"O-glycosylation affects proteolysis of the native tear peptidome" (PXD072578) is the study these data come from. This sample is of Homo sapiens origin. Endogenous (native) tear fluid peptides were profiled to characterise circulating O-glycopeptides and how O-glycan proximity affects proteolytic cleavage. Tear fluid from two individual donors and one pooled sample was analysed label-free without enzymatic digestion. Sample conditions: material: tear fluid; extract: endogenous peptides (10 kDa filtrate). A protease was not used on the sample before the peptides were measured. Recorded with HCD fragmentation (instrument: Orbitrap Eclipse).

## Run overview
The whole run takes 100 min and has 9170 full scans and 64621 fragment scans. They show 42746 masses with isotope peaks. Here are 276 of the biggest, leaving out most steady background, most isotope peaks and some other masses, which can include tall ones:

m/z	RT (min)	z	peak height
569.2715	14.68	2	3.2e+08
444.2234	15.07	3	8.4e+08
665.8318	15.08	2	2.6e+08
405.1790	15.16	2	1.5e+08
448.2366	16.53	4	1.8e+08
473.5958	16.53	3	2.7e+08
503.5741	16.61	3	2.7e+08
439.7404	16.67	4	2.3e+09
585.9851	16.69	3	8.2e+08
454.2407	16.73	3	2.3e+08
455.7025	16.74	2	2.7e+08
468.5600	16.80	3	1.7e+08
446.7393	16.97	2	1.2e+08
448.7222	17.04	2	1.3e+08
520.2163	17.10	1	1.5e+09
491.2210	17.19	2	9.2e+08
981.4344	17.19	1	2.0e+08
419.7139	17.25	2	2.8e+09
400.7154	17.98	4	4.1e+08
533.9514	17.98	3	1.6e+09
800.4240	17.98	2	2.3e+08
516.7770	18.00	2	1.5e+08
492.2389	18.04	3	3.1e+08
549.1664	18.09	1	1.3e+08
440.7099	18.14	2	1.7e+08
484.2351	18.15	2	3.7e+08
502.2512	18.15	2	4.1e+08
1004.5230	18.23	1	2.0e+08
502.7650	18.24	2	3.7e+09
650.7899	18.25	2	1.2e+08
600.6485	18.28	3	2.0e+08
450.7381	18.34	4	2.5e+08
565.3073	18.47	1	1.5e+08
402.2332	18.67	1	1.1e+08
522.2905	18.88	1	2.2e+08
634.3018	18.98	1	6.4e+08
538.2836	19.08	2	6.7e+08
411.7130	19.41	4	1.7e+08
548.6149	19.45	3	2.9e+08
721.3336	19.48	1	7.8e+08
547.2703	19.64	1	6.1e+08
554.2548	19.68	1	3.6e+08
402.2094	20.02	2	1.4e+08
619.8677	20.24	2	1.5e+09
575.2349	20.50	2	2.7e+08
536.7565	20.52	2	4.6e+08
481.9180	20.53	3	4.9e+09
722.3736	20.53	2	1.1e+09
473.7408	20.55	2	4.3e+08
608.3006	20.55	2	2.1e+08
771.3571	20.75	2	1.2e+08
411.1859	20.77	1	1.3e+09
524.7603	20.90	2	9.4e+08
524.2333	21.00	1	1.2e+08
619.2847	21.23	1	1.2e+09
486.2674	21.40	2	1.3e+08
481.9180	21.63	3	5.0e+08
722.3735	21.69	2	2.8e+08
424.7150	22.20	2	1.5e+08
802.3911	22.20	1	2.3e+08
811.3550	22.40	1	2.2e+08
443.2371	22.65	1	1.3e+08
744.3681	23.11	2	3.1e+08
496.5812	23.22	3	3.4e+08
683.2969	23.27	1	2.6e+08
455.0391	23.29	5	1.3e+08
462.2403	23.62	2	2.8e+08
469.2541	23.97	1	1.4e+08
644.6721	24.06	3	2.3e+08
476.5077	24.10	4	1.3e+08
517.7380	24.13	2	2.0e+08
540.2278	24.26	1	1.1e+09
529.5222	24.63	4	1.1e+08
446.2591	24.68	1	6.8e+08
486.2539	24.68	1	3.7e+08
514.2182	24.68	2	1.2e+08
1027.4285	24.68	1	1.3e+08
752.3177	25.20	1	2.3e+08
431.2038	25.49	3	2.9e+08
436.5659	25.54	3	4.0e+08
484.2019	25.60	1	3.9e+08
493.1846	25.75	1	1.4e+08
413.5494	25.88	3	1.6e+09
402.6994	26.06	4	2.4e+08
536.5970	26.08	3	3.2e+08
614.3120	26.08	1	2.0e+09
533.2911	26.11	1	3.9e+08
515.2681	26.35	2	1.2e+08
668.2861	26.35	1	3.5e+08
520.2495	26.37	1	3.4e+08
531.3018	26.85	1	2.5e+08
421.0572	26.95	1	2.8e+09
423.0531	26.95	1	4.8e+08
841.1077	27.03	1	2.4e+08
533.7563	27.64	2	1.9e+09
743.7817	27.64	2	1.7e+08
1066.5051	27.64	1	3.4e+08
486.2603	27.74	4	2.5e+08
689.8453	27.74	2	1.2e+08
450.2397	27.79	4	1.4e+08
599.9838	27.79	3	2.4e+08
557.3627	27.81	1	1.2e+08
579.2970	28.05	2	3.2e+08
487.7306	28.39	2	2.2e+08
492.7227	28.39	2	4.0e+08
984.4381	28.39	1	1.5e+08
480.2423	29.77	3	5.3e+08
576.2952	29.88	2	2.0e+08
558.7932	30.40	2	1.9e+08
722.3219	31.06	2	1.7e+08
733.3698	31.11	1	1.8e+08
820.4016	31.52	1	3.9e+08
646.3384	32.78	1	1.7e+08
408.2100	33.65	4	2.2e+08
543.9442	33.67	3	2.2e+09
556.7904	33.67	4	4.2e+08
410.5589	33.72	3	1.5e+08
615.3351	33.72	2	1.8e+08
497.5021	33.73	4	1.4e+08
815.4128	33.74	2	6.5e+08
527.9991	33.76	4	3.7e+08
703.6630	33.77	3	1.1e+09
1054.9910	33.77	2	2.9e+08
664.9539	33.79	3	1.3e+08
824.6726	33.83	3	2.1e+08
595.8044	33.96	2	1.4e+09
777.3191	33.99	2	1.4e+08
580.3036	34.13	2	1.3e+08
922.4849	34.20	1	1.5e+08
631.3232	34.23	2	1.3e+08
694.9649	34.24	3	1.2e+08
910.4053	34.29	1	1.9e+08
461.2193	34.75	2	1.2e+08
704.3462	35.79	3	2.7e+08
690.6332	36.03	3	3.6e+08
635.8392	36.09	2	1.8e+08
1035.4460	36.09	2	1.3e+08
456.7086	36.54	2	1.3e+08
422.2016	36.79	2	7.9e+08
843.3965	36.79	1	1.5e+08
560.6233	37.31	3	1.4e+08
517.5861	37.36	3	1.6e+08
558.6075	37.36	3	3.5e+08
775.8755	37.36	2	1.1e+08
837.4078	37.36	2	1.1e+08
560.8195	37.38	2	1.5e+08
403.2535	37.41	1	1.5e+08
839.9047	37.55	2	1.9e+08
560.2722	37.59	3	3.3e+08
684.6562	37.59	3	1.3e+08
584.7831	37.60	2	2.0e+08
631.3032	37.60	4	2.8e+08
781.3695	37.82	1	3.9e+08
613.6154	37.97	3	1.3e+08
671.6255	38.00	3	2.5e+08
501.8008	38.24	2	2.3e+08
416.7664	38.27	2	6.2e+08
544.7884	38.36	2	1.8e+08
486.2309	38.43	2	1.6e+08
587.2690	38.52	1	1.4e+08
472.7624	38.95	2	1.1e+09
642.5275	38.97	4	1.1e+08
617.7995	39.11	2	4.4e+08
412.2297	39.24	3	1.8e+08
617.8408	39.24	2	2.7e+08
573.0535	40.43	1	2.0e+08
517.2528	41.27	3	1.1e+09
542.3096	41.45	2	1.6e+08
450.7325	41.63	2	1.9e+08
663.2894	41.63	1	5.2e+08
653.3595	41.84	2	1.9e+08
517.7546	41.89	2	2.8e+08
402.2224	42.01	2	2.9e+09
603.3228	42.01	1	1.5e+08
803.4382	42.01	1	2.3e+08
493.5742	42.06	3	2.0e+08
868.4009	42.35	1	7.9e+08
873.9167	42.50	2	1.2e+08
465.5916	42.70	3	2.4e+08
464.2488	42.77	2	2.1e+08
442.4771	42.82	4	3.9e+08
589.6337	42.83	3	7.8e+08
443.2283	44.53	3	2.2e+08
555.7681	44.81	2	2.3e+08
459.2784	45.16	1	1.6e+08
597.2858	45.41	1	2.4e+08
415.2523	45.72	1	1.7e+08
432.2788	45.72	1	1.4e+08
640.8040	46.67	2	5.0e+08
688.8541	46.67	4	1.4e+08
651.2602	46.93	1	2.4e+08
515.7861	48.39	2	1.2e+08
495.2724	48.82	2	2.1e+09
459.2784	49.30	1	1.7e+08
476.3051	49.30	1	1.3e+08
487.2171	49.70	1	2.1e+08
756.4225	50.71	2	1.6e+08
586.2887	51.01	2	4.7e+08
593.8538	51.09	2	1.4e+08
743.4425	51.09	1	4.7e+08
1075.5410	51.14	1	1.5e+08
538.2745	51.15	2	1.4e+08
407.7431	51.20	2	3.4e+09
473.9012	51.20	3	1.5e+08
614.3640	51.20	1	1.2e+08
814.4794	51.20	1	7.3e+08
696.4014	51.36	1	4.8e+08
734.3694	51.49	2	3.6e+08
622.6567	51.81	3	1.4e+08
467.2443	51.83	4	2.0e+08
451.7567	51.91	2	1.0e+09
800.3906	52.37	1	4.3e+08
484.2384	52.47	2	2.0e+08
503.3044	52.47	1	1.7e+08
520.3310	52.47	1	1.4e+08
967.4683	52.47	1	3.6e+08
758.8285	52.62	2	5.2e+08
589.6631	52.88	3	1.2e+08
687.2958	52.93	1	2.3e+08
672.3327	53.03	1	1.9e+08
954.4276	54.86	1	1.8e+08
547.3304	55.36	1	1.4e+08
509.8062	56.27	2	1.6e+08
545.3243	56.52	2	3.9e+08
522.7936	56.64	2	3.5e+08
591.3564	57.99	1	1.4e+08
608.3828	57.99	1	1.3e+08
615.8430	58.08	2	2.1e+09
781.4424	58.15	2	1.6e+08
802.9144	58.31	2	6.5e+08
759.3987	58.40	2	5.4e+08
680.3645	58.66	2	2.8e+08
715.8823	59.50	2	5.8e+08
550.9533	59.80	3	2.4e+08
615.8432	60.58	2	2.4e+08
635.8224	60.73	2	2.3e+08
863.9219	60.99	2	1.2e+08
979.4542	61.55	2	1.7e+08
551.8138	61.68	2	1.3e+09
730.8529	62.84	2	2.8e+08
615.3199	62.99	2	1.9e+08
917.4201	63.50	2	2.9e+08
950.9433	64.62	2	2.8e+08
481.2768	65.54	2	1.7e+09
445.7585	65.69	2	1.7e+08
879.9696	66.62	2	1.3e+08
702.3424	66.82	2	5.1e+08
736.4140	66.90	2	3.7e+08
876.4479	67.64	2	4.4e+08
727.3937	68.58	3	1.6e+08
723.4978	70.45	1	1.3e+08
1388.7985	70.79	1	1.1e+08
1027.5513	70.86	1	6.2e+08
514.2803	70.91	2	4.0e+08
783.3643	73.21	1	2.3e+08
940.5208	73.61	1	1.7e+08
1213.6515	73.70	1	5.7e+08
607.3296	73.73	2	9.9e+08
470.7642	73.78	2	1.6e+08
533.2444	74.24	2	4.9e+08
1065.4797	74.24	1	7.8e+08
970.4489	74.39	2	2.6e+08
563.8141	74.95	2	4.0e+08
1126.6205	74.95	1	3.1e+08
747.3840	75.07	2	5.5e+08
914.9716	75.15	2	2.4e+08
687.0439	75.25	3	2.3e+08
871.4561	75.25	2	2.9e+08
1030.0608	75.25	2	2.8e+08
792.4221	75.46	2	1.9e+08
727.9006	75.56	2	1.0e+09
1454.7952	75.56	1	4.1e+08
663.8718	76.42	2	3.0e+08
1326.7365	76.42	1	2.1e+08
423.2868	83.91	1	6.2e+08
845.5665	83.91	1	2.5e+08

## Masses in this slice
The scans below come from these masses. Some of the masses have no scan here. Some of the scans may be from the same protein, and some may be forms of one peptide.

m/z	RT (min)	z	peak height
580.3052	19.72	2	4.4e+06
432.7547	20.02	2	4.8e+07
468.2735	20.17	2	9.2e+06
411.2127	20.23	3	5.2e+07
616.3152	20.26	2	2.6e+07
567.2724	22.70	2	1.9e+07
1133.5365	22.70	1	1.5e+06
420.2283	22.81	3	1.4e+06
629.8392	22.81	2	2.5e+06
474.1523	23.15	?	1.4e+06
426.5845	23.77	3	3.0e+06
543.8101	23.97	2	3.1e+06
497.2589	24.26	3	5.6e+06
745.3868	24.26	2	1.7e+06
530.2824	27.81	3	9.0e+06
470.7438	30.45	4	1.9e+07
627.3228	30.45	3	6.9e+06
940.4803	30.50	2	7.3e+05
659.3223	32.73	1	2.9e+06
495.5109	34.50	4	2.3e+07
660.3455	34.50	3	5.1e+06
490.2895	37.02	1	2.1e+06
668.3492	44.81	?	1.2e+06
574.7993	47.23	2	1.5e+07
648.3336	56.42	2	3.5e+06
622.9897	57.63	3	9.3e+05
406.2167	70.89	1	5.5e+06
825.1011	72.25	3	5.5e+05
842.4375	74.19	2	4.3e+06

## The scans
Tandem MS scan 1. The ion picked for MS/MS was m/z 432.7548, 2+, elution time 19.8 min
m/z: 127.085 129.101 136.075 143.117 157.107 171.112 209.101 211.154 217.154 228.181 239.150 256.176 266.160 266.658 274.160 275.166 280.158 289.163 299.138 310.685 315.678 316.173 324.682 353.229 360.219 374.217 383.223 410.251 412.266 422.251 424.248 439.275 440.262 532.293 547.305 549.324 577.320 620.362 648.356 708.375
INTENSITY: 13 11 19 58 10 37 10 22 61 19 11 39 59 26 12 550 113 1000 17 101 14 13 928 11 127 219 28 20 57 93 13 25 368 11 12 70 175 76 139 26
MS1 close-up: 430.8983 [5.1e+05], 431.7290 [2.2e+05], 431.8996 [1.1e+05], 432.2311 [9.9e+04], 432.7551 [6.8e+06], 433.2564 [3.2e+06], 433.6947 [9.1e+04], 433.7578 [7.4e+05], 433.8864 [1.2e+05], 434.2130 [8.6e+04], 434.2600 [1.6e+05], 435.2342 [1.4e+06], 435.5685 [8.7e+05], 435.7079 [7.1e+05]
Likeliest peptide: RVPSHAVV
Reliability: almost certain, 99%
Peak assignments: 289.163 = b5++, 324.682 = b6++, 440.262 = b4+, 374.217 = b7++, 577.320 = b5+, 648.356 = b6+, 280.158 = b5-H2O++, 422.251 = b4-H2O+, 620.362 = a6+, 549.324 = a5+, 217.154 = y2+, 143.117 = internal AV-CO, 412.266 = a4+, 256.176 = b2+, 171.112 = internal AV, 228.181 = a2+, 315.678 = b6-H2O++, 239.150 = b2-NH3+, 353.229 = b3+, 209.101 = internal HA

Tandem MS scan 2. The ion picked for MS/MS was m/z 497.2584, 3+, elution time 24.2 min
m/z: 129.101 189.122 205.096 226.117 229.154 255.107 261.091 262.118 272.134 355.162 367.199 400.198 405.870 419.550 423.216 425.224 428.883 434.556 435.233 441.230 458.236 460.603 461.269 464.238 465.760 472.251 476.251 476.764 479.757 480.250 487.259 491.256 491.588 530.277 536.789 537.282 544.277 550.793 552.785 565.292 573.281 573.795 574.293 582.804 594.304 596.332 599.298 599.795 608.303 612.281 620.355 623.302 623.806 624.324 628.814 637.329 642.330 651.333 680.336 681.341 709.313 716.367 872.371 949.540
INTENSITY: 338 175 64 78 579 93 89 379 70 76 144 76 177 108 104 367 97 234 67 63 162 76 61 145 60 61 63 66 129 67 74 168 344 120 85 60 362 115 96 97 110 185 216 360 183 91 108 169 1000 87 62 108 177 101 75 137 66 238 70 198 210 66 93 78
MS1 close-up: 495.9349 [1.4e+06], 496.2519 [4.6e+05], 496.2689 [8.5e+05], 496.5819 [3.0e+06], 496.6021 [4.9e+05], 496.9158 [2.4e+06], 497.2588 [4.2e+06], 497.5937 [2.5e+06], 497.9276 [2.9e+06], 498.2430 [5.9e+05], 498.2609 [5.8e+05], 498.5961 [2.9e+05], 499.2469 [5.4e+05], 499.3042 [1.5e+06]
Likeliest peptide: KDC(cam)HLARVPSHAV
Reliability: highly likely, 90%
Peak assignments: 582.804 = b10++, 491.588 = parent-NH3+++, 651.333 = b11++, 574.293 = b10-NH3++, 681.341 = y12++, 573.795 = b10-H2O++, 189.122 = y2+, 491.256 = parent-H2O+++, 530.277 = b9-H2O++, 949.540 = y9+, 226.117 = b2-H2O+, 642.330 = b11-H2O++, 441.230 = b7++

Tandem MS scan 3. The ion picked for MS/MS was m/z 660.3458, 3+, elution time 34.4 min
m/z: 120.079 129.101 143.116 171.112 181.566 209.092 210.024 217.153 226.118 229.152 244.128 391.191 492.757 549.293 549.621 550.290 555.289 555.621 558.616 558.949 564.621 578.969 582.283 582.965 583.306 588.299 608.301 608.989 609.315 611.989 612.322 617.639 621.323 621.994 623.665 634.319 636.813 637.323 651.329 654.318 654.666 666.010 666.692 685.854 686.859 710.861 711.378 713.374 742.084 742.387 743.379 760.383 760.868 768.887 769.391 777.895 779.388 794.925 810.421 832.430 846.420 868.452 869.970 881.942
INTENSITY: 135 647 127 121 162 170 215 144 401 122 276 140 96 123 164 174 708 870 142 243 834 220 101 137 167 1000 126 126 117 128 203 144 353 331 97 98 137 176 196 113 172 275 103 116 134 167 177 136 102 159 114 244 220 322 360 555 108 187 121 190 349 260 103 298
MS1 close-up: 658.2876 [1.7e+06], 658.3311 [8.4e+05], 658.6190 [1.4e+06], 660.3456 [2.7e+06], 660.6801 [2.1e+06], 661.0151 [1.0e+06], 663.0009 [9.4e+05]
Against scan 1, this peptide measures about 1114.52 Da heavier. Shared peaks include that scan's y2+. Moved by the same mass, divided by the ion's charge: scan 1's b5++ to 846.420 (b14++ here), b6++ to 881.942 (b15++ here).
Likeliest peptide: DKFKDC(cam)HLARVPSHAVV
Reliability: highly likely, 90%
Peak assignments: 777.895 = b13++, 226.118 = b2-H2O+, 769.391 = b13-NH3++, 846.420 = b14++, 768.887 = b13-H2O++, 881.942 = b15++, 244.128 = b2+, 868.452 = y15++, 794.925 = y14++, 654.666 = parent-NH3+++, 217.153 = y2+, 391.191 = b3+, 120.079 = imm. F, 685.854 = b11++, 634.319 = b5+

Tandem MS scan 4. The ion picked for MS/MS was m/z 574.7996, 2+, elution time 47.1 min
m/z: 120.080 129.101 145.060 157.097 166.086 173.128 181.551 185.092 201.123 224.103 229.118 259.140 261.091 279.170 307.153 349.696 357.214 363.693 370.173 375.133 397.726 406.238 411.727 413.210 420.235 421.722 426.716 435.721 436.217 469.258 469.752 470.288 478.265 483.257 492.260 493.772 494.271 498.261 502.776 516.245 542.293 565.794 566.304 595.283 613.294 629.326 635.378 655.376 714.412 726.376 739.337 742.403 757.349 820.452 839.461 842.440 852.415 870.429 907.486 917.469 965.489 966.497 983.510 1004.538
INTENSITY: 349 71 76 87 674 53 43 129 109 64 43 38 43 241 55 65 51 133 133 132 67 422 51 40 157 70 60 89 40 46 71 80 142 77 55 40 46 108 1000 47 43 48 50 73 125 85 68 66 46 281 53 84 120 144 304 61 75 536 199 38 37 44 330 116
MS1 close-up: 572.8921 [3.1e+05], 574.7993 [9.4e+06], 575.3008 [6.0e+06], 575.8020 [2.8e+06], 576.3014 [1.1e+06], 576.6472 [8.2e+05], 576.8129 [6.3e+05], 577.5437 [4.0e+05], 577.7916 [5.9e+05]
Likeliest peptide: GSPSGQKDLLF
Reliability: almost certain, 99%
Peak assignments: 502.776 = y9++, 166.086 = y1+, 870.429 = b9+, 120.080 = imm. F, 983.510 = b10+, 279.170 = y2+, 907.486 = y8+, 820.452 = y7+, 370.173 = b8-H2O++, 185.092 = internal SP, 613.294 = internal PSGQKD, 757.349 = b8+, 1004.538 = y9+, 201.123 = internal DL-CO, 435.721 = b9++, 157.097 = internal SP-CO, 483.257 = b10-H2O++, 145.060 = b2+, 852.415 = b9-H2O+, 635.378 = y5+, 224.103 = b3-H2O+, 426.716 = b9-H2O++, 492.260 = b10++, 739.337 = b8-H2O+, 357.214 = internal KDL, 565.794 = parent-H2O++, 494.271 = y9-H2O++ M+1, 966.497 = b10-NH3+, 229.118 = internal DL, 493.772 = y9-H2O++, 965.489 = b10-H2O+

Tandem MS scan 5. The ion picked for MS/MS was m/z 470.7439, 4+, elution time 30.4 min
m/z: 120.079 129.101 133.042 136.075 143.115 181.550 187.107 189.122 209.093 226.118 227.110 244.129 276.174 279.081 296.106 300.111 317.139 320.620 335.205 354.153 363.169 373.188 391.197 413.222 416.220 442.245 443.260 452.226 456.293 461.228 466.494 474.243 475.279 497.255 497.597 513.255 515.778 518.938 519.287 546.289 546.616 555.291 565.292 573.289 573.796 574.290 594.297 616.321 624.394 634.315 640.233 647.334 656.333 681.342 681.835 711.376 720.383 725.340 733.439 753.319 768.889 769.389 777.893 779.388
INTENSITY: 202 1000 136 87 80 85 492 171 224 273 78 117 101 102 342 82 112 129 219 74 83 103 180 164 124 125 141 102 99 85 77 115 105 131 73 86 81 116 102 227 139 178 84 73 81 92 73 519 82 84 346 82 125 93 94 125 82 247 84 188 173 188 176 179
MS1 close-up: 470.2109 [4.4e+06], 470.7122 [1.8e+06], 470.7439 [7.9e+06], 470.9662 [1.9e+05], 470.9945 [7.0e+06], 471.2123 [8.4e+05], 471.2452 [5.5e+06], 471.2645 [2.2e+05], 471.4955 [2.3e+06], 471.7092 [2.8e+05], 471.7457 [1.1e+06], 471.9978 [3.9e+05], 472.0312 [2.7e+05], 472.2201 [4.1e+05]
Compared with scan 3, the neutral mass is about 99.07 Da lighter. The peaks in common include scan 3's b2+, b3+, b5+ and b13++.
Likeliest peptide: DKFKDC(cam)HLARVPSHAV
Reliability: almost certain, 99%
Peak assignments: 616.321 = b5-H2O+, 226.118 = b2-H2O+, 546.289 = y14+++, 120.079 = imm. F, 769.389 = b13-NH3++, 391.197 = b3+, 777.893 = b13++, 768.889 = b13-H2O++, 189.122 = y2+, 413.222 = y4+, 133.042 = imm. C(cam), 497.255 = y13+++, 416.220 = y11+++, 244.129 = b2+, 518.938 = b13+++, 475.279 = y9++, 373.188 = b3-H2O+, 519.287 = b4+, 681.342 = y12++, 634.315 = b5+, 466.494 = parent-NH3++++

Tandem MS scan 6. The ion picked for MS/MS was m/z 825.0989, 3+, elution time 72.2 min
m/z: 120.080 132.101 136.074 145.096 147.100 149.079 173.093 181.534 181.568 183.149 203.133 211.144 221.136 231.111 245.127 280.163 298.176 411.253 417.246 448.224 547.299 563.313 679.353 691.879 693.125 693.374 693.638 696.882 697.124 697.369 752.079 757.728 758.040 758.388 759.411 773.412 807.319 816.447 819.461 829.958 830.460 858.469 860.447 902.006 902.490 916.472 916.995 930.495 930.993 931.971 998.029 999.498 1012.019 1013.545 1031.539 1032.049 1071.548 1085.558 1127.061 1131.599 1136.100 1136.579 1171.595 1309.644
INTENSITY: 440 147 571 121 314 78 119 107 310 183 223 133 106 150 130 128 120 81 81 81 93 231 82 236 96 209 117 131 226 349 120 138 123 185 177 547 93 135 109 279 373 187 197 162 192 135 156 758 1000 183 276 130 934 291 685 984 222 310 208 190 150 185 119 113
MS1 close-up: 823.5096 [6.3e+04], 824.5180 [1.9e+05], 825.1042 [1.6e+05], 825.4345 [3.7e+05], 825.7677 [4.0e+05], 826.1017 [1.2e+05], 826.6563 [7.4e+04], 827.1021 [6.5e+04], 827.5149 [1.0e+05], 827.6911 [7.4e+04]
Likeliest peptide: GFSRVPPRIDSGLYLGSGYFTAI
Reliability: almost certain, 99%
Peak assignments: 930.993 = b18++ M+1, 1012.019 = b19++, 930.495 = b18++, 136.074 = imm. Y, 773.412 = b14++, 120.080 = imm. F, 830.460 = b15++ M+1, 1085.558 = b20++, 1013.545 = y19++, 829.958 = b15++, 691.879 = b13++, 563.313 = b10++, 1127.061 = b21-H2O++, 858.469 = b16++, 1136.100 = b21++, 132.101 = y1+, 1171.595 = b22++, 547.299 = b5+, 448.224 = b4+

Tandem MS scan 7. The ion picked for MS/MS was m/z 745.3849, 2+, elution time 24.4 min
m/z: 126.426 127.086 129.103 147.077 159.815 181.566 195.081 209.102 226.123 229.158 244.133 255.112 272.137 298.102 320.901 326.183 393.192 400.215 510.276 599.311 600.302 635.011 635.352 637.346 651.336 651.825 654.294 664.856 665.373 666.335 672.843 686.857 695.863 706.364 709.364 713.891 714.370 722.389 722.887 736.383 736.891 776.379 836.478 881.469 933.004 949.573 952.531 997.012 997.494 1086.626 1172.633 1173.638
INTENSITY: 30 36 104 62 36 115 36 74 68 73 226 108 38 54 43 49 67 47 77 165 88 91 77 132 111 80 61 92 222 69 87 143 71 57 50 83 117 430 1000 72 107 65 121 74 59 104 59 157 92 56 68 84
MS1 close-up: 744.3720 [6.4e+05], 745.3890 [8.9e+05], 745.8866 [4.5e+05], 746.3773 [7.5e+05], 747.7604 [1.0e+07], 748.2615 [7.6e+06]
Likeliest peptide: KDC(cam)HLARVPSHAV
Reliability: almost certain, 99%
Peak assignments: 244.133 = b2+, 686.857 = b12++, 836.478 = y8+, 651.336 = b11++, 736.891 = parent-NH3++, 949.573 = y9+, 672.843 = y12-NH3++, 510.276 = y5+, 736.383 = parent-H2O++, 226.123 = b2-H2O+, 654.294 = b5+, 1086.626 = y10+, 326.183 = y3+

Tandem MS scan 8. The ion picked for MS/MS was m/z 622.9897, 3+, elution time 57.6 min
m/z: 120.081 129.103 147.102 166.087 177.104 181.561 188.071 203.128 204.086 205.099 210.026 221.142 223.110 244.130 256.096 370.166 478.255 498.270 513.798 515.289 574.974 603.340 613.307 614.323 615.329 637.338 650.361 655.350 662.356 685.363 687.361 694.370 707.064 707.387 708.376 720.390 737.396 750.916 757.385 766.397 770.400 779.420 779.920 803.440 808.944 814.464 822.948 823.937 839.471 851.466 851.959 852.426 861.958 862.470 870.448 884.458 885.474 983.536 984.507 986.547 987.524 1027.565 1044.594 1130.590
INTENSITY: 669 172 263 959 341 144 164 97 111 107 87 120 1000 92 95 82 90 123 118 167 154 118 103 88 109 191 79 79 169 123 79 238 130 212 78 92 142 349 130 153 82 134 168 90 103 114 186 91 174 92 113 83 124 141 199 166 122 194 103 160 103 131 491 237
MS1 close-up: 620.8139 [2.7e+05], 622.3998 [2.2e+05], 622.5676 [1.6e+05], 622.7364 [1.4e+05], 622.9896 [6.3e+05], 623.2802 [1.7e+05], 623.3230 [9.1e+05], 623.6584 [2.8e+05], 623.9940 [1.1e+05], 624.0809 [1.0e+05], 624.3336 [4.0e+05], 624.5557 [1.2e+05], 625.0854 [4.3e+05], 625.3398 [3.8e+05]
Relative to scan 4, this peptide measures about 718.36 Da heavier. Shared peaks include scan 4's b9+ and y1+. Shifted by that mass, divided by the ion's charge: scan 4's y9++ to 861.958 (y16++ here).
Likeliest peptide: GSPSGQKDLLFKDSAIGF
Reliability: highly likely, 90%
Peak assignments: 223.110 = y2+, 166.087 = y1+, 120.081 = imm. F, 1130.590 = b11+, 870.448 = b9+, 983.536 = b10+, 822.948 = b16++, 884.458 = y8+, 574.974 = y16+++, 766.397 = b15++, 737.396 = y7+, 757.385 = b15-H2O++, 861.958 = y16++, 498.270 = internal PSGQK, 205.099 = y2-H2O+, 852.426 = b9-H2O+, 687.361 = b13++

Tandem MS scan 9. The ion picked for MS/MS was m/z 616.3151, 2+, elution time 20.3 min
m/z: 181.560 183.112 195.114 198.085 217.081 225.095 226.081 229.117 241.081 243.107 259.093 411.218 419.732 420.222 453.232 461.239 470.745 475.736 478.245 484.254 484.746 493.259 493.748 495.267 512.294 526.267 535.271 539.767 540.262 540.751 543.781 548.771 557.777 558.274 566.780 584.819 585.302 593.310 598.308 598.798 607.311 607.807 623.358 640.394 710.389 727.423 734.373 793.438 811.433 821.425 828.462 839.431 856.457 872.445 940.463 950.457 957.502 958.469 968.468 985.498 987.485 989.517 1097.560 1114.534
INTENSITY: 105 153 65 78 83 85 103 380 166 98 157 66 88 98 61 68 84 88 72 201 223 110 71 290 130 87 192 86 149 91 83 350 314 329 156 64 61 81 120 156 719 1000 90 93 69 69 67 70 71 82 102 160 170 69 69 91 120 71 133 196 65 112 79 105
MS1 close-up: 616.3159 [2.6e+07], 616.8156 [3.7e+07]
Likeliest peptide: QNLRKSEEEV
Reliability: almost certain, 99%
Peak assignments: 607.807 = parent-NH3++, 607.311 = parent-H2O++, 229.117 = y2-H2O+, 548.771 = b9-H2O++, 558.274 = b9++ M+1, 557.777 = b9++, 495.267 = y8++, 484.746 = b8-NH3++, 484.254 = b8-H2O++, 985.498 = b8+, 856.457 = b7+, 241.081 = internal EE-H2O, 839.431 = b7-NH3+, 259.093 = internal EE, 968.468 = b8-NH3+, 512.294 = b4+, 989.517 = y8+, 493.259 = b8++, 1114.534 = b9+, 226.081 = b2-NH3+, 828.462 = a7+, 420.222 = b7-NH3++, 243.107 = b2+, 640.394 = b5+, 623.358 = b5-NH3+, 419.732 = b7-H2O++, 225.095 = b2-H2O+, 217.081 = internal SE, 543.781 = y9-NH3++, 710.389 = b6-NH3+, 727.423 = b6+

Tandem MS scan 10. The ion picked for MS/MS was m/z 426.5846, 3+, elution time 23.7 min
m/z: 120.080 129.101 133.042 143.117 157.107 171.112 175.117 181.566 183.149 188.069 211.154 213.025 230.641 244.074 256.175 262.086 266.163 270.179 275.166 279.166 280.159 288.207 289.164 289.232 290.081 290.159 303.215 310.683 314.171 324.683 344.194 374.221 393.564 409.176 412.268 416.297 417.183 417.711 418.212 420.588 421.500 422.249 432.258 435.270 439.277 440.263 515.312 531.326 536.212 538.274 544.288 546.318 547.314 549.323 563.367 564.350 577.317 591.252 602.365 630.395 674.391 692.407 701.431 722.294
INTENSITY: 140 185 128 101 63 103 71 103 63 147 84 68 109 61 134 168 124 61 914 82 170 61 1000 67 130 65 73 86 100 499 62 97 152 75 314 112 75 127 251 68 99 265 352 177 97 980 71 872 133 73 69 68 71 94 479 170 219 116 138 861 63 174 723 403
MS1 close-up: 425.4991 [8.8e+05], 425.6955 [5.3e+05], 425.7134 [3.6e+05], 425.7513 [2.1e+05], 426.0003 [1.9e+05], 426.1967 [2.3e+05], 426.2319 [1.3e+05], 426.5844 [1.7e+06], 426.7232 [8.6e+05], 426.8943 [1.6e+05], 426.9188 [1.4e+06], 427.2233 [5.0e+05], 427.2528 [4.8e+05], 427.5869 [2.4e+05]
Compared with scan 1, this peptide measures about 413.24 Da heavier. The peaks in common include scan 1's b2+, b4+, b5+, b5++, b6++ and b7++. Moved by the same mass: that scan's y2+ to 630.395 (y6+ here).
Likeliest peptide: RVPSHAVVARSV
Reliability: almost certain, 99%
Peak assignments: 289.164 = b5++, 440.263 = b4+, 531.326 = y5+, 630.395 = y6+, 701.431 = y7+, 324.683 = b6++, 432.258 = y4+, 412.268 = a4+, 422.249 = b4-H2O+, 577.317 = b5+, 280.159 = b5-H2O++, 120.080 = b2-NH3++, 256.175 = b2+, 266.163 = y5++, 171.112 = internal AV, 143.117 = internal AV-CO, 374.221 = b7++, 420.588 = parent-H2O+++, 344.194 = y3-NH3+

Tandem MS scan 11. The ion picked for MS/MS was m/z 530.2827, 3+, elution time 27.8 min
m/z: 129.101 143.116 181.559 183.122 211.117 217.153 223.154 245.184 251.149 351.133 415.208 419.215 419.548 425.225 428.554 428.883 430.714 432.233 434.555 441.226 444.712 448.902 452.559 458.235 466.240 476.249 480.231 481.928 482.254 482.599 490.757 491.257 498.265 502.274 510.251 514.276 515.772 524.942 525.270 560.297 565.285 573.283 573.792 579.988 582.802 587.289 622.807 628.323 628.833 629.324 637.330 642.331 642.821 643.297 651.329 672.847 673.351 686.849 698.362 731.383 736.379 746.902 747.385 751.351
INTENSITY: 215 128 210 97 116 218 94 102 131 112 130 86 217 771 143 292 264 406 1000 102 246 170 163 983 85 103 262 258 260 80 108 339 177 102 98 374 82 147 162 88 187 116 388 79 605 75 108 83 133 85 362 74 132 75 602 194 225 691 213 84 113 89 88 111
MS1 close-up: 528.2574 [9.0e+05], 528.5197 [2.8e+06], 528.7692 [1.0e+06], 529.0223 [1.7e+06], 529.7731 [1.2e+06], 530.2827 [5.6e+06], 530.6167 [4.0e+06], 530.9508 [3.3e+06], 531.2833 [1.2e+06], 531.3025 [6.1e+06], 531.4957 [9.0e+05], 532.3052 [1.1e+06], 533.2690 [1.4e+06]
Against scan 2, this peptide measures about 99.07 Da heavier. The peaks in common include that scan's b7++, b10++ and b11++.
Likeliest peptide: KDC(cam)HLARVPSHAVV
Reliability: almost certain, 99%
Peak assignments: 686.849 = b12++, 582.802 = b10++, 651.329 = b11++, 573.792 = b10-H2O++, 482.254 = b8-NH3++, 673.351 = y12++, 217.153 = y2+, 642.821 = b11-NH3++, 736.379 = b13++, 490.757 = b8++, 441.226 = b7++, 642.331 = b11-H2O++

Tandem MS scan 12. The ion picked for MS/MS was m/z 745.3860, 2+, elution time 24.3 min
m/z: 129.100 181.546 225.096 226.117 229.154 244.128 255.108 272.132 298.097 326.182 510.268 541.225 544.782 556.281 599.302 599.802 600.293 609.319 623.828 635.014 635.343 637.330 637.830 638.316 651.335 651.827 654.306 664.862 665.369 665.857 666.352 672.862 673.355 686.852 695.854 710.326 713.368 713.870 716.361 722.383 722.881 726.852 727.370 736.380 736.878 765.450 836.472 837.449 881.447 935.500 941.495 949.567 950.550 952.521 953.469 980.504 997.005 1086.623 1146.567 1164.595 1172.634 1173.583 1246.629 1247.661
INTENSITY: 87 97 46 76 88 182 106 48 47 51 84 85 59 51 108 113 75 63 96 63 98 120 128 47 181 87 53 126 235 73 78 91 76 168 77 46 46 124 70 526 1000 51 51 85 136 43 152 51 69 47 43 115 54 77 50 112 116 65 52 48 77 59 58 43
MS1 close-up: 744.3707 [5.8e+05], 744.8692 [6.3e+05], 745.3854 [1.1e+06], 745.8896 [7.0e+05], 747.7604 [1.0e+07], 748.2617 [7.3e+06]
Same precursor as scan 7 and at about the same time. Shared peaks include that scan's b5+, b11++, b12++, y3+, y5+, y8+, y9+ and y10+.
Likeliest peptide: KDC(cam)HLARVPSHAV
Reliability: almost certain, 99%
Peak assignments: 244.128 = b2+, 651.335 = b11++, 686.852 = b12++, 836.472 = y8+, 736.878 = parent-NH3++, 949.567 = y9+, 980.504 = b8+, 623.828 = y11++, 736.380 = parent-H2O++, 541.225 = b4+, 510.268 = y5+, 952.521 = a8+, 226.117 = b2-H2O+, 881.447 = b7+, 1086.623 = y10+, 1246.629 = y11+, 654.306 = b5+, 1146.567 = b10-H2O+, 326.182 = y3+, 1164.595 = b10+, 765.450 = y7+

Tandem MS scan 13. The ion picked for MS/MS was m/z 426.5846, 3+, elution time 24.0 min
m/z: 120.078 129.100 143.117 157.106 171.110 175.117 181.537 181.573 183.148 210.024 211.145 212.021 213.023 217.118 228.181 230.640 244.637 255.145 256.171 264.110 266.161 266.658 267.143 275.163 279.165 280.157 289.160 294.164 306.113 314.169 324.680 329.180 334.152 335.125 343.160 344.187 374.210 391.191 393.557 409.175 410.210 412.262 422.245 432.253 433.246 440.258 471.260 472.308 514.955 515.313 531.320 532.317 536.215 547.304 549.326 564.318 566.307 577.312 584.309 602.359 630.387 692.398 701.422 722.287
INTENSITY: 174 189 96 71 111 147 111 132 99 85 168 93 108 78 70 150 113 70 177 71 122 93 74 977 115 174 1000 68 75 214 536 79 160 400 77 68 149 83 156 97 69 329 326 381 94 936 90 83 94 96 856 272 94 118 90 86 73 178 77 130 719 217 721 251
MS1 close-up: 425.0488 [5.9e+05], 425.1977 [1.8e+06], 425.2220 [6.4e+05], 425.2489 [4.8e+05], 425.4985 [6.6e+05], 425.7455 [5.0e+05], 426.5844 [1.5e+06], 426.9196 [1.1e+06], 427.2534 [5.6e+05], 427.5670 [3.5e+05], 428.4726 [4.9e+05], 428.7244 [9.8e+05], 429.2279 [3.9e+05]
Same precursor as scan 10 and at about the same time. Recurring here: that scan's b5+, b5++, b6++, y4+, y5+, y5++, y6+ and y7+.
Likeliest peptide: RVPSHAVVARSV
Reliability: highly likely, 90%
Peak assignments: 289.160 = b5++, 440.258 = b4+, 531.320 = y5+, 701.422 = y7+, 630.387 = y6+, 324.680 = b6++, 432.253 = y4+, 412.262 = a4+, 422.245 = b4-H2O+, 577.312 = b5+, 256.171 = b2+, 120.078 = b2-NH3++, 280.157 = b5-H2O++, 374.210 = b7++, 266.161 = y5++, 171.110 = internal AV, 143.117 = internal AV-CO, 228.181 = a2+, 344.187 = y3-NH3+

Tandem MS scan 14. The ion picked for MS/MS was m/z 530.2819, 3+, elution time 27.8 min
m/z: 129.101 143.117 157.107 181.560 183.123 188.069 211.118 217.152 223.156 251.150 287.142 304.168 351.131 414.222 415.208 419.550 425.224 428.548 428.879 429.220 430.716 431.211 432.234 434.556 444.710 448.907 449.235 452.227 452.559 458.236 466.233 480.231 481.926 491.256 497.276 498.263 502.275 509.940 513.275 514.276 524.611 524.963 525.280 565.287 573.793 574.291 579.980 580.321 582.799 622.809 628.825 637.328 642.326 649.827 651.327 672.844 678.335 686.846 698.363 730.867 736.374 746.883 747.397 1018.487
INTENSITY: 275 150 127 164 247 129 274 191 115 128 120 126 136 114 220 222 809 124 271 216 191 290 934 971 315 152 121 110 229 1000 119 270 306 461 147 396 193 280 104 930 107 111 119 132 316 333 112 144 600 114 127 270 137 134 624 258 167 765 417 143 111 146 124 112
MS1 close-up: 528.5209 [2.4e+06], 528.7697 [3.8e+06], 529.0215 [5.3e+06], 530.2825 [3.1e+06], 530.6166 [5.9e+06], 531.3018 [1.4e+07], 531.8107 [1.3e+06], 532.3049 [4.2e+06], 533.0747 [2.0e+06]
The same precursor as scan 11 and at about the same time. The peaks in common include that scan's b10++, b11++, b12++, b13++ and y2+.
Likeliest peptide: KDC(cam)HLARVPSHAVV
Reliability: highly likely, 90%
Peak assignments: 686.846 = b12++, 651.327 = b11++, 582.799 = b10++, 574.291 = b10-NH3++, 573.793 = b10-H2O++, 217.152 = y2+, 678.335 = b12-NH3++, 730.867 = y13++, 642.326 = b11-H2O++, 736.374 = b13++, 524.611 = parent-NH3+++

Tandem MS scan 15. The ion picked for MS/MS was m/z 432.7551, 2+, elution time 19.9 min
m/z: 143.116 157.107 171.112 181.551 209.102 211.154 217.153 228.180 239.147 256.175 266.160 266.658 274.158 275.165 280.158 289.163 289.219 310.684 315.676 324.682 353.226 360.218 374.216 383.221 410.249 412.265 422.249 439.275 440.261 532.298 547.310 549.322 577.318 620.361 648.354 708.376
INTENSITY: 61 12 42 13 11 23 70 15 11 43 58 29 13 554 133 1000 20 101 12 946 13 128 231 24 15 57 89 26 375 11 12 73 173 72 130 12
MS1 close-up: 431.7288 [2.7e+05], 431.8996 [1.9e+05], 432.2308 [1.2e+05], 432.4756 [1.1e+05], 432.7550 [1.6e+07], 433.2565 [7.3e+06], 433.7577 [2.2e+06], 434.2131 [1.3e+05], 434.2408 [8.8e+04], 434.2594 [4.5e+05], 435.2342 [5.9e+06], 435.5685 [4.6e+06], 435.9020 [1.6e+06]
The same precursor as scan 1 and at about the same time. Shared peaks include that scan's b3+, b4+, b5+, b5++, b6+, b6++, b7++ and y2+.
Likeliest peptide: RVPSHAVV
Reliability: almost certain, 99%
Peak assignments: 289.163 = b5++, 324.682 = b6++, 440.261 = b4+, 374.216 = b7++, 577.318 = b5+, 280.158 = b5-H2O++, 648.354 = b6+, 422.249 = b4-H2O+, 549.322 = a5+, 620.361 = a6+, 217.153 = y2+, 143.116 = internal AV-CO, 412.265 = a4+, 256.175 = b2+, 171.112 = internal AV, 228.180 = a2+, 353.226 = b3+, 315.676 = b6-H2O++, 209.102 = internal HA, 239.147 = b2-NH3+

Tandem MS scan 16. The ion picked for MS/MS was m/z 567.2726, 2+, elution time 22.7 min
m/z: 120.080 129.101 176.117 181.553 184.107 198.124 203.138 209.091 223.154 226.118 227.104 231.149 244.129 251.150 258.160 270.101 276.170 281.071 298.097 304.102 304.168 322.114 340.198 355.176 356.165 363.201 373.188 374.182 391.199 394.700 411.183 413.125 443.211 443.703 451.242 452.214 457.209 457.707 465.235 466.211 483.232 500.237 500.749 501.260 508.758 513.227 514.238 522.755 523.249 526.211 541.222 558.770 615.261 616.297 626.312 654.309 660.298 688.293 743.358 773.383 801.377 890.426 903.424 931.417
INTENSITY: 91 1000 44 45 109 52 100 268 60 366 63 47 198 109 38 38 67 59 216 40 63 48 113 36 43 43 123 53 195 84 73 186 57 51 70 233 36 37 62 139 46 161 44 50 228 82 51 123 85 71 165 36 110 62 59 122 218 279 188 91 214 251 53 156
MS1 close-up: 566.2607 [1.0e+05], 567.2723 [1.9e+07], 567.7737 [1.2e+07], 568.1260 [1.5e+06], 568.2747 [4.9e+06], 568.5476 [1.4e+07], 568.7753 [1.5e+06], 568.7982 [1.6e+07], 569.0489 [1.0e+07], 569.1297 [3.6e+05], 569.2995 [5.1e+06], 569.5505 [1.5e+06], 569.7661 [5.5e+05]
Likeliest peptide: DKFKDC(cam)HLA
Reliability: almost certain, 99%
Peak assignments: 226.118 = b2-H2O+, 890.426 = y7+, 244.129 = b2+, 391.199 = b3+, 743.358 = y6+, 413.125 = internal DC(cam)H, 541.222 = internal KDC(cam)H, 500.237 = y4+, 931.417 = b7+, 466.211 = b7++, 373.188 = b3-H2O+, 522.755 = b8++, 340.198 = y3+, 615.261 = y5+, 251.150 = b4-H2O++, 203.138 = y2+, 120.080 = imm. F, 411.183 = internal C(cam)HL, 526.211 = internal DC(cam)HL, 227.104 = b2-NH3+, 903.424 = a7+, 514.238 = b8-NH3++, 501.260 = y8-NH3++, 363.201 = a3+, 457.707 = b7-NH3++, 457.209 = b7-H2O++, 558.770 = parent-NH3++

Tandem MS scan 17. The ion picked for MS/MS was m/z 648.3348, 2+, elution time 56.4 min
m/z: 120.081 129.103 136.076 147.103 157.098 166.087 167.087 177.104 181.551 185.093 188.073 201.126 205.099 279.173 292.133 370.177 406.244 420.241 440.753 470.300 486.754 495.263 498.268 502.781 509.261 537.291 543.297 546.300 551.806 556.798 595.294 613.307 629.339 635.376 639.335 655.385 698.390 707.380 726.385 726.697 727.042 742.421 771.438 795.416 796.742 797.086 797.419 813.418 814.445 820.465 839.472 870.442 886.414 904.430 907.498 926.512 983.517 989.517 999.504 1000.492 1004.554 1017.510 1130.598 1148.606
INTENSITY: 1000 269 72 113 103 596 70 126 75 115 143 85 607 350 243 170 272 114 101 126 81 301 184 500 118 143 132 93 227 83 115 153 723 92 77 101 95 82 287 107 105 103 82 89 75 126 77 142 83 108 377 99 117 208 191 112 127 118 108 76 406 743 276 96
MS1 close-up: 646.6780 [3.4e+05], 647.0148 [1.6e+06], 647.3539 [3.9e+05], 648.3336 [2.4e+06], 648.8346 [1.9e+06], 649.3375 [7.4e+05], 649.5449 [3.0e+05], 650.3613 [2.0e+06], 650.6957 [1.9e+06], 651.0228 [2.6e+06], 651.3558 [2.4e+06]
Against scan 4, this peptide measures about 147.07 Da heavier. Shared peaks include that scan's y1+, y2+, y7+, y8+, y9+ and y9++. Moved by the same mass, divided by the ion's charge: that scan's b2+ to 292.133 (b3+ here), b8+ to 904.430 (b9+ here), b9+ to 1017.510 (b10+ here), b9++ to 509.261 (b10++ here), b10+ to 1130.598 (b11+ here).
Likeliest peptide: FGSPSGQKDLLF
Reliability: almost certain, 99%
Peak assignments: 120.081 = imm. F, 1017.510 = b10+, 205.099 = b2+, 166.087 = y1+, 502.781 = y9++, 1004.554 = y9+, 279.173 = y2+, 1130.598 = b11+, 292.133 = b3+, 904.430 = b9+, 907.498 = y8+, 370.177 = internal PSGQ, 537.291 = y10-H2O++, 177.104 = a2+, 470.300 = internal KDLL, 989.517 = a10+, 509.261 = b10++, 886.414 = b9-H2O+, 185.093 = internal SP, 999.504 = b10-H2O+, 820.465 = y7+, 157.098 = internal SP-CO, 1148.606 = y11+, 546.300 = y10++, 556.798 = b11-H2O++, 639.335 = parent-H2O++, 1000.492 = b10-NH3+

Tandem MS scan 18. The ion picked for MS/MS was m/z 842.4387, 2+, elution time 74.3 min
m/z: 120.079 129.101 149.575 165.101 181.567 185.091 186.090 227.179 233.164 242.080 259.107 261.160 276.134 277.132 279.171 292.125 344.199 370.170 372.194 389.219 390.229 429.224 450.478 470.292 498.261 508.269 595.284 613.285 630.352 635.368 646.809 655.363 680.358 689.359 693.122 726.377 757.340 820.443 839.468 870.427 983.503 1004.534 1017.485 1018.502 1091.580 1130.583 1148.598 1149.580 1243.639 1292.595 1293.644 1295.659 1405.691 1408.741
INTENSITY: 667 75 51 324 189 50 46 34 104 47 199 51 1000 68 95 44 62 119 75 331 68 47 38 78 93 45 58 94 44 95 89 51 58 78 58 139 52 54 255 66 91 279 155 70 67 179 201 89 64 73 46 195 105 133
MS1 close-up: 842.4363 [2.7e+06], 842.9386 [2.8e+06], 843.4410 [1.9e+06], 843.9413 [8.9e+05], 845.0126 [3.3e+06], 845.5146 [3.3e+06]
Against scan 17, the neutral mass is about 388.21 Da heavier. Recurring here: that scan's y2+, y9+ and y11+. Shifted by that mass: scan 17's b10+ to 1405.691 (b13+ here).
Likeliest peptide: FQLFGSPSGQKDLLF
Reliability: almost certain, 99%
Peak assignments: 276.134 = b2+, 120.079 = imm. F, 389.219 = b3+, 1004.534 = y9+, 1148.598 = y11+, 259.107 = b2-NH3+, 1295.659 = y12+, 1130.583 = y11-H2O+, 1408.741 = y13+, 370.170 = internal PSGQ, 1405.691 = b13+, 635.368 = y5+, 279.171 = y2+, 646.809 = b12++, 470.292 = internal KDLL, 372.194 = b3-NH3+, 1091.580 = y10+, 820.443 = y7+, 261.160 = y2-H2O+, 185.091 = internal SP, 292.125 = internal FGS

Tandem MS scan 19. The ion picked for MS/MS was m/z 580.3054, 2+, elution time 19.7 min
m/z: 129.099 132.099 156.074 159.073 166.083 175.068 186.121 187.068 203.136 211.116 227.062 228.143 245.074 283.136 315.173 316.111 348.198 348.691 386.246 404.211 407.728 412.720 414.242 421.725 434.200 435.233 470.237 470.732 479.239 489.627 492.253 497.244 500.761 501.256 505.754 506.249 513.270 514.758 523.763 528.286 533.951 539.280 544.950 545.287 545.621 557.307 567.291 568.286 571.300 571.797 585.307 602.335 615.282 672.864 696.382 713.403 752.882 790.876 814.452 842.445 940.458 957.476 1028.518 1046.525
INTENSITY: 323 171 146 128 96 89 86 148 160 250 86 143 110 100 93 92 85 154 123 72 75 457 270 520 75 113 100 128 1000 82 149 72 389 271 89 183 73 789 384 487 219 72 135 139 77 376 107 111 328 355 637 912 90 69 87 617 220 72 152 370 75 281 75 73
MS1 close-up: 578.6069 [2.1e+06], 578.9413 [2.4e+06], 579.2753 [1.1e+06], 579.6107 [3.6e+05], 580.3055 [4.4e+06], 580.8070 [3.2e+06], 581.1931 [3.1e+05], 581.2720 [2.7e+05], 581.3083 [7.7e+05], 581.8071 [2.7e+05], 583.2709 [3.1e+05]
Likeliest peptide: ARSVNGKEDAI
Reliability: almost certain, 99%
Peak assignments: 479.239 = b9++, 514.758 = b10++, 585.307 = b6+, 713.403 = b7+, 421.725 = b8++, 528.286 = b5+, 412.720 = b8-H2O++, 842.445 = b8+, 571.797 = parent-NH3++, 571.300 = parent-H2O++, 957.476 = b9+, 414.242 = b4+, 211.116 = b2-NH3+, 506.249 = b10-NH3++, 203.136 = y2+, 348.691 = b7-NH3++, 814.452 = a8+, 228.143 = b2+, 470.732 = b9-NH3++, 386.246 = a4+, 568.286 = b6-NH3+, 245.074 = internal ED, 567.291 = b6-H2O+, 470.237 = b9-H2O++, 315.173 = b3+, 316.111 = internal EDA, 505.754 = b10-H2O++, 696.382 = b7-NH3+, 348.198 = b7-H2O++, 1028.518 = b10+

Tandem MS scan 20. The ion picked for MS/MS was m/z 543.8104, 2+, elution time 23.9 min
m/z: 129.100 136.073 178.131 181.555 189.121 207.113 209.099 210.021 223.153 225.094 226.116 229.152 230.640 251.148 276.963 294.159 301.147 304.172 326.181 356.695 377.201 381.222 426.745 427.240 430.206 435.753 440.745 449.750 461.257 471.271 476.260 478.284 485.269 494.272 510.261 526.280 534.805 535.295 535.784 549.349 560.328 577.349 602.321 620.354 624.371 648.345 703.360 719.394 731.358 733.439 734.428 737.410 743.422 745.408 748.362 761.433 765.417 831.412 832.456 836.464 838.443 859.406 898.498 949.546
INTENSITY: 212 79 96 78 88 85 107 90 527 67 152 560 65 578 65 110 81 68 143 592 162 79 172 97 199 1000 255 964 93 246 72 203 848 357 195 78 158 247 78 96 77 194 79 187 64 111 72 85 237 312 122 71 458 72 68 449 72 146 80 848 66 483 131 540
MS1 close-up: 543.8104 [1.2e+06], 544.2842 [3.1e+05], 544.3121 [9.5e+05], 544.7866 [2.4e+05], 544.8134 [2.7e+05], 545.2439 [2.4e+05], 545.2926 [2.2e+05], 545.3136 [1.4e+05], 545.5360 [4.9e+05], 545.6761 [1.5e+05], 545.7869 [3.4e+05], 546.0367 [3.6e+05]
Compared with scan 2, this peptide measures about 403.15 Da lighter. Shared peaks include scan 2's y2+ and y9+. Shifted by that mass, divided by the ion's charge: that scan's b10++ to 381.222 (b7++ here), b11++ to 449.750 (b8++ here).
Likeliest peptide: HLARVPSHAV
Reliability: almost certain, 99%
Peak assignments: 449.750 = b8++, 485.269 = b9++, 836.464 = y8+, 251.148 = b2+, 949.546 = y9+, 223.153 = a2+, 743.422 = b7-H2O+, 761.433 = b7+, 733.439 = a7+, 440.745 = b8-H2O++, 535.295 = parent-NH3++, 478.284 = b4+, 510.261 = y5+, 577.349 = b5+, 534.805 = parent-H2O++, 326.181 = y3+, 898.498 = b8+, 209.099 = internal HA, 461.257 = b4-NH3+, 189.121 = y2+, 381.222 = b7++, 560.328 = b5-NH3+, 476.260 = b9-H2O++, 304.172 = b3-H2O+, 225.094 = internal SH

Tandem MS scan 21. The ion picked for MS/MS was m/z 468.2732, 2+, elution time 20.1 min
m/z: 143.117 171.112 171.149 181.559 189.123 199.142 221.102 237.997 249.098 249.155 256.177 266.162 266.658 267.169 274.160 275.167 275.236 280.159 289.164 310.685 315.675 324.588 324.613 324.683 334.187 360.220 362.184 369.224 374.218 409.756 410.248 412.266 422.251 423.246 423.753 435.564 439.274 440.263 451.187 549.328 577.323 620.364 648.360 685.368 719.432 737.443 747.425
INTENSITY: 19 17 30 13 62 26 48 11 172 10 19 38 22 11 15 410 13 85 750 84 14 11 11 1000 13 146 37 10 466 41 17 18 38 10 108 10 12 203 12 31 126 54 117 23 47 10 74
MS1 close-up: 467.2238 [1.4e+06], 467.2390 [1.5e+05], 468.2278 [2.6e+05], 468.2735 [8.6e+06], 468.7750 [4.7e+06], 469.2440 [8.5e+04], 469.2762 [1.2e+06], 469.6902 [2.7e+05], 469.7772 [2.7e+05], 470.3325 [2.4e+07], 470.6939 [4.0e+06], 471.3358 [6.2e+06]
Against scan 15, the neutral mass is about 71.04 Da heavier. Recurring here: scan 15's b2+, b4+, b5+, b5++, b6+, b6++ and b7++.
Likeliest peptide: RVPSHAVVA
Reliability: almost certain, 99%
Peak assignments: 324.683 = b6++, 289.164 = b5++, 374.218 = b7++, 440.263 = b4+, 577.323 = b5+, 648.360 = b6+, 423.753 = b8++, 280.159 = b5-H2O++, 747.425 = b7+, 189.123 = y2+, 620.364 = a6+, 719.432 = a7+, 422.251 = b4-H2O+, 549.328 = a5+, 171.149 = internal VV-CO, 199.142 = internal VV, 256.177 = b2+, 412.266 = a4+, 171.112 = y2-H2O+, 315.675 = b6-H2O++

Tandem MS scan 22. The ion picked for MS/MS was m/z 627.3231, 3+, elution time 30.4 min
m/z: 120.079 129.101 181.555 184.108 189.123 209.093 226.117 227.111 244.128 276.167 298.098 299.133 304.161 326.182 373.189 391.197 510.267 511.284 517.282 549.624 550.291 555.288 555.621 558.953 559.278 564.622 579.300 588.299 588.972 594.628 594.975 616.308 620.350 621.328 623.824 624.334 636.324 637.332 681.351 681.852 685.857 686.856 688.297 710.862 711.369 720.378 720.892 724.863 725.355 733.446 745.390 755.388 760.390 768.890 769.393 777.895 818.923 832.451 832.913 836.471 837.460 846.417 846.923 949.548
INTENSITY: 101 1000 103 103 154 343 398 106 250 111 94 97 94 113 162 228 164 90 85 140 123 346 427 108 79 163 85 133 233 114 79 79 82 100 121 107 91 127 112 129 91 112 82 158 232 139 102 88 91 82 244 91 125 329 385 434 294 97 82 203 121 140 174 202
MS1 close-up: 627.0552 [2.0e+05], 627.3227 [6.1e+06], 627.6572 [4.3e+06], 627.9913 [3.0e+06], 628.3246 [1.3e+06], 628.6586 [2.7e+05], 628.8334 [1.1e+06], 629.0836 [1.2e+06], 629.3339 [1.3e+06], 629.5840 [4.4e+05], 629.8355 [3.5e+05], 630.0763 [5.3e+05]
Same neutral mass as scan 5, at another charge and at about the same time. Recurring here: scan 5's b2+, b3+, b13++, y2+ and y12++.
Likeliest peptide: DKFKDC(cam)HLARVPSHAV
Reliability: almost certain, 99%
Peak assignments: 777.895 = b13++, 226.117 = b2-H2O+, 769.393 = b13-NH3++, 768.890 = b13-H2O++, 818.923 = y14++, 244.128 = b2+, 745.390 = y13++, 391.197 = b3+, 836.471 = y8+, 949.548 = y9+, 846.923 = b14++ M+1, 510.267 = y5+, 373.189 = b3-H2O+, 189.123 = y2+, 846.417 = b14++, 681.852 = y12++ M+1, 623.824 = y11++, 326.182 = y3+, 681.351 = y12++, 120.079 = imm. F, 621.328 = parent-H2O+++, 298.098 = internal C(cam)H, 685.857 = b11++, 636.324 = b10++, 616.308 = b5-H2O+

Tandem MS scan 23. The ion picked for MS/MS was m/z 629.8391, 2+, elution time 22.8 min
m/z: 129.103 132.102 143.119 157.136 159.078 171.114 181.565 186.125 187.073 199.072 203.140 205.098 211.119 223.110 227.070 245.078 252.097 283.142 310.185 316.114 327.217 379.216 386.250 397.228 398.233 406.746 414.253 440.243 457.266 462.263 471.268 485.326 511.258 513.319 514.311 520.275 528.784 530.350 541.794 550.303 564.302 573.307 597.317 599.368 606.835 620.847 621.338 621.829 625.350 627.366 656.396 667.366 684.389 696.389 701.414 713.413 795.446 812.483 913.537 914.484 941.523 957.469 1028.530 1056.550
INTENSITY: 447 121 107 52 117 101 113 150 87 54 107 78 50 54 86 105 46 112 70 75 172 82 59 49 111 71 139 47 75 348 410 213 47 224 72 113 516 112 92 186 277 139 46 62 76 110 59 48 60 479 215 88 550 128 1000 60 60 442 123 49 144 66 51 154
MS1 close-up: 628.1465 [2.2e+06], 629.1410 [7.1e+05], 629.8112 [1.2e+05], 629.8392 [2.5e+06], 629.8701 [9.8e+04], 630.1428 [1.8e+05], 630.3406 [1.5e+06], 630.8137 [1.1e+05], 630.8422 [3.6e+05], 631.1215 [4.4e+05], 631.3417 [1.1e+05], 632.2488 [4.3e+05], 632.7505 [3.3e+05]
Compared with scan 19, this peptide measures about 99.07 Da heavier. The peaks in common include that scan's y2+. Moved by the same mass: scan 19's b2+ to 327.217 (b3+ here), b4+ to 513.319 (b5+ here), b5+ to 627.366 (b6+ here), b6+ to 684.389 (b7+ here), b7+ to 812.483 (b8+ here).
Likeliest peptide: VARSVNGKEDAI
Reliability: almost certain, 99%
Peak assignments: 684.389 = b7+, 528.784 = b10++, 627.366 = b6+, 812.483 = b8+, 471.268 = b9++, 462.263 = b9-H2O++, 564.302 = b11++, 513.319 = b5+, 656.396 = a7+, 485.326 = a5+, 327.217 = b3+, 1056.550 = b10+, 186.125 = internal GK, 941.523 = b9+, 414.253 = b4+, 913.537 = a9+, 132.102 = y1+, 159.078 = internal DA-CO, 520.275 = b10-NH3++, 398.233 = b8-NH3++, 620.847 = parent-H2O++, 203.140 = y2+, 143.119 = a2+, 245.078 = internal ED, 171.114 = b2+, 667.366 = b7-NH3+, 187.073 = internal DA, 227.070 = internal ED-H2O, 406.746 = b8++, 310.185 = b3-NH3+, 599.368 = a6+, 795.446 = b8-NH3+, 621.338 = parent-NH3++, 914.484 = y9-H2O+, 397.228 = b4-NH3+

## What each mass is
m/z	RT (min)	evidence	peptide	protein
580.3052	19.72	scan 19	ARSVNGKEDAI	LTF
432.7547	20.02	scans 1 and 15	RVPSHAVV	LTF
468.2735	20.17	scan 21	RVPSHAVVA	LTF
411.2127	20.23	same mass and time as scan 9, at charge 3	QNLRKSEEEV	LTF
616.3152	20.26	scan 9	QNLRKSEEEV	LTF
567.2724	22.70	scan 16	DKFKDC(cam)HLA	LTF
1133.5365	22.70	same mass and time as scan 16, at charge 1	DKFKDC(cam)HLA	LTF
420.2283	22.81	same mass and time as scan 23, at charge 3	VARSVNGKEDAI	LTF
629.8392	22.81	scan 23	VARSVNGKEDAI	LTF
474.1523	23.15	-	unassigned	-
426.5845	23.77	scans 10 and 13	RVPSHAVVARSV	LTF
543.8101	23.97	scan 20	HLARVPSHAV	LTF
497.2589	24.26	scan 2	KDC(cam)HLARVPSHAV	LTF
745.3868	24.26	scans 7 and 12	KDC(cam)HLARVPSHAV	LTF
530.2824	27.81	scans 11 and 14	KDC(cam)HLARVPSHAVV	LTF
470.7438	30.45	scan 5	DKFKDC(cam)HLARVPSHAV	LTF
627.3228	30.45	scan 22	DKFKDC(cam)HLARVPSHAV	LTF
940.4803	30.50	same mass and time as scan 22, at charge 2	DKFKDC(cam)HLARVPSHAV	LTF
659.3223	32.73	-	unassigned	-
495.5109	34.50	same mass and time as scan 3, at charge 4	DKFKDC(cam)HLARVPSHAVV	LTF
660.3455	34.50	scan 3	DKFKDC(cam)HLARVPSHAVV	LTF
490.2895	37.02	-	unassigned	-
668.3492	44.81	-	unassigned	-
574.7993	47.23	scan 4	GSPSGQKDLLF	LTF
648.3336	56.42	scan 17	FGSPSGQKDLLF	LTF
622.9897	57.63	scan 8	GSPSGQKDLLFKDSAIGF	LTF
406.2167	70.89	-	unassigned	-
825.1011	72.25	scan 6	GFSRVPPRIDSGLYLGSGYFTAI	LTF
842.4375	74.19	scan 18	FQLFGSPSGQKDLLF	LTF

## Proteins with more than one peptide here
- Scans 1, 2, 3, 4, 5, 6, 7, 8, 9, 10, 11, 12, 13, 14, 15, 16, 17, 18, 19, 20, 21, 22 and 23: 17 peptides of Lactotransferrin (LTF, P02788). These scans cover residues 259-286 and 305-357 of its 710 residues.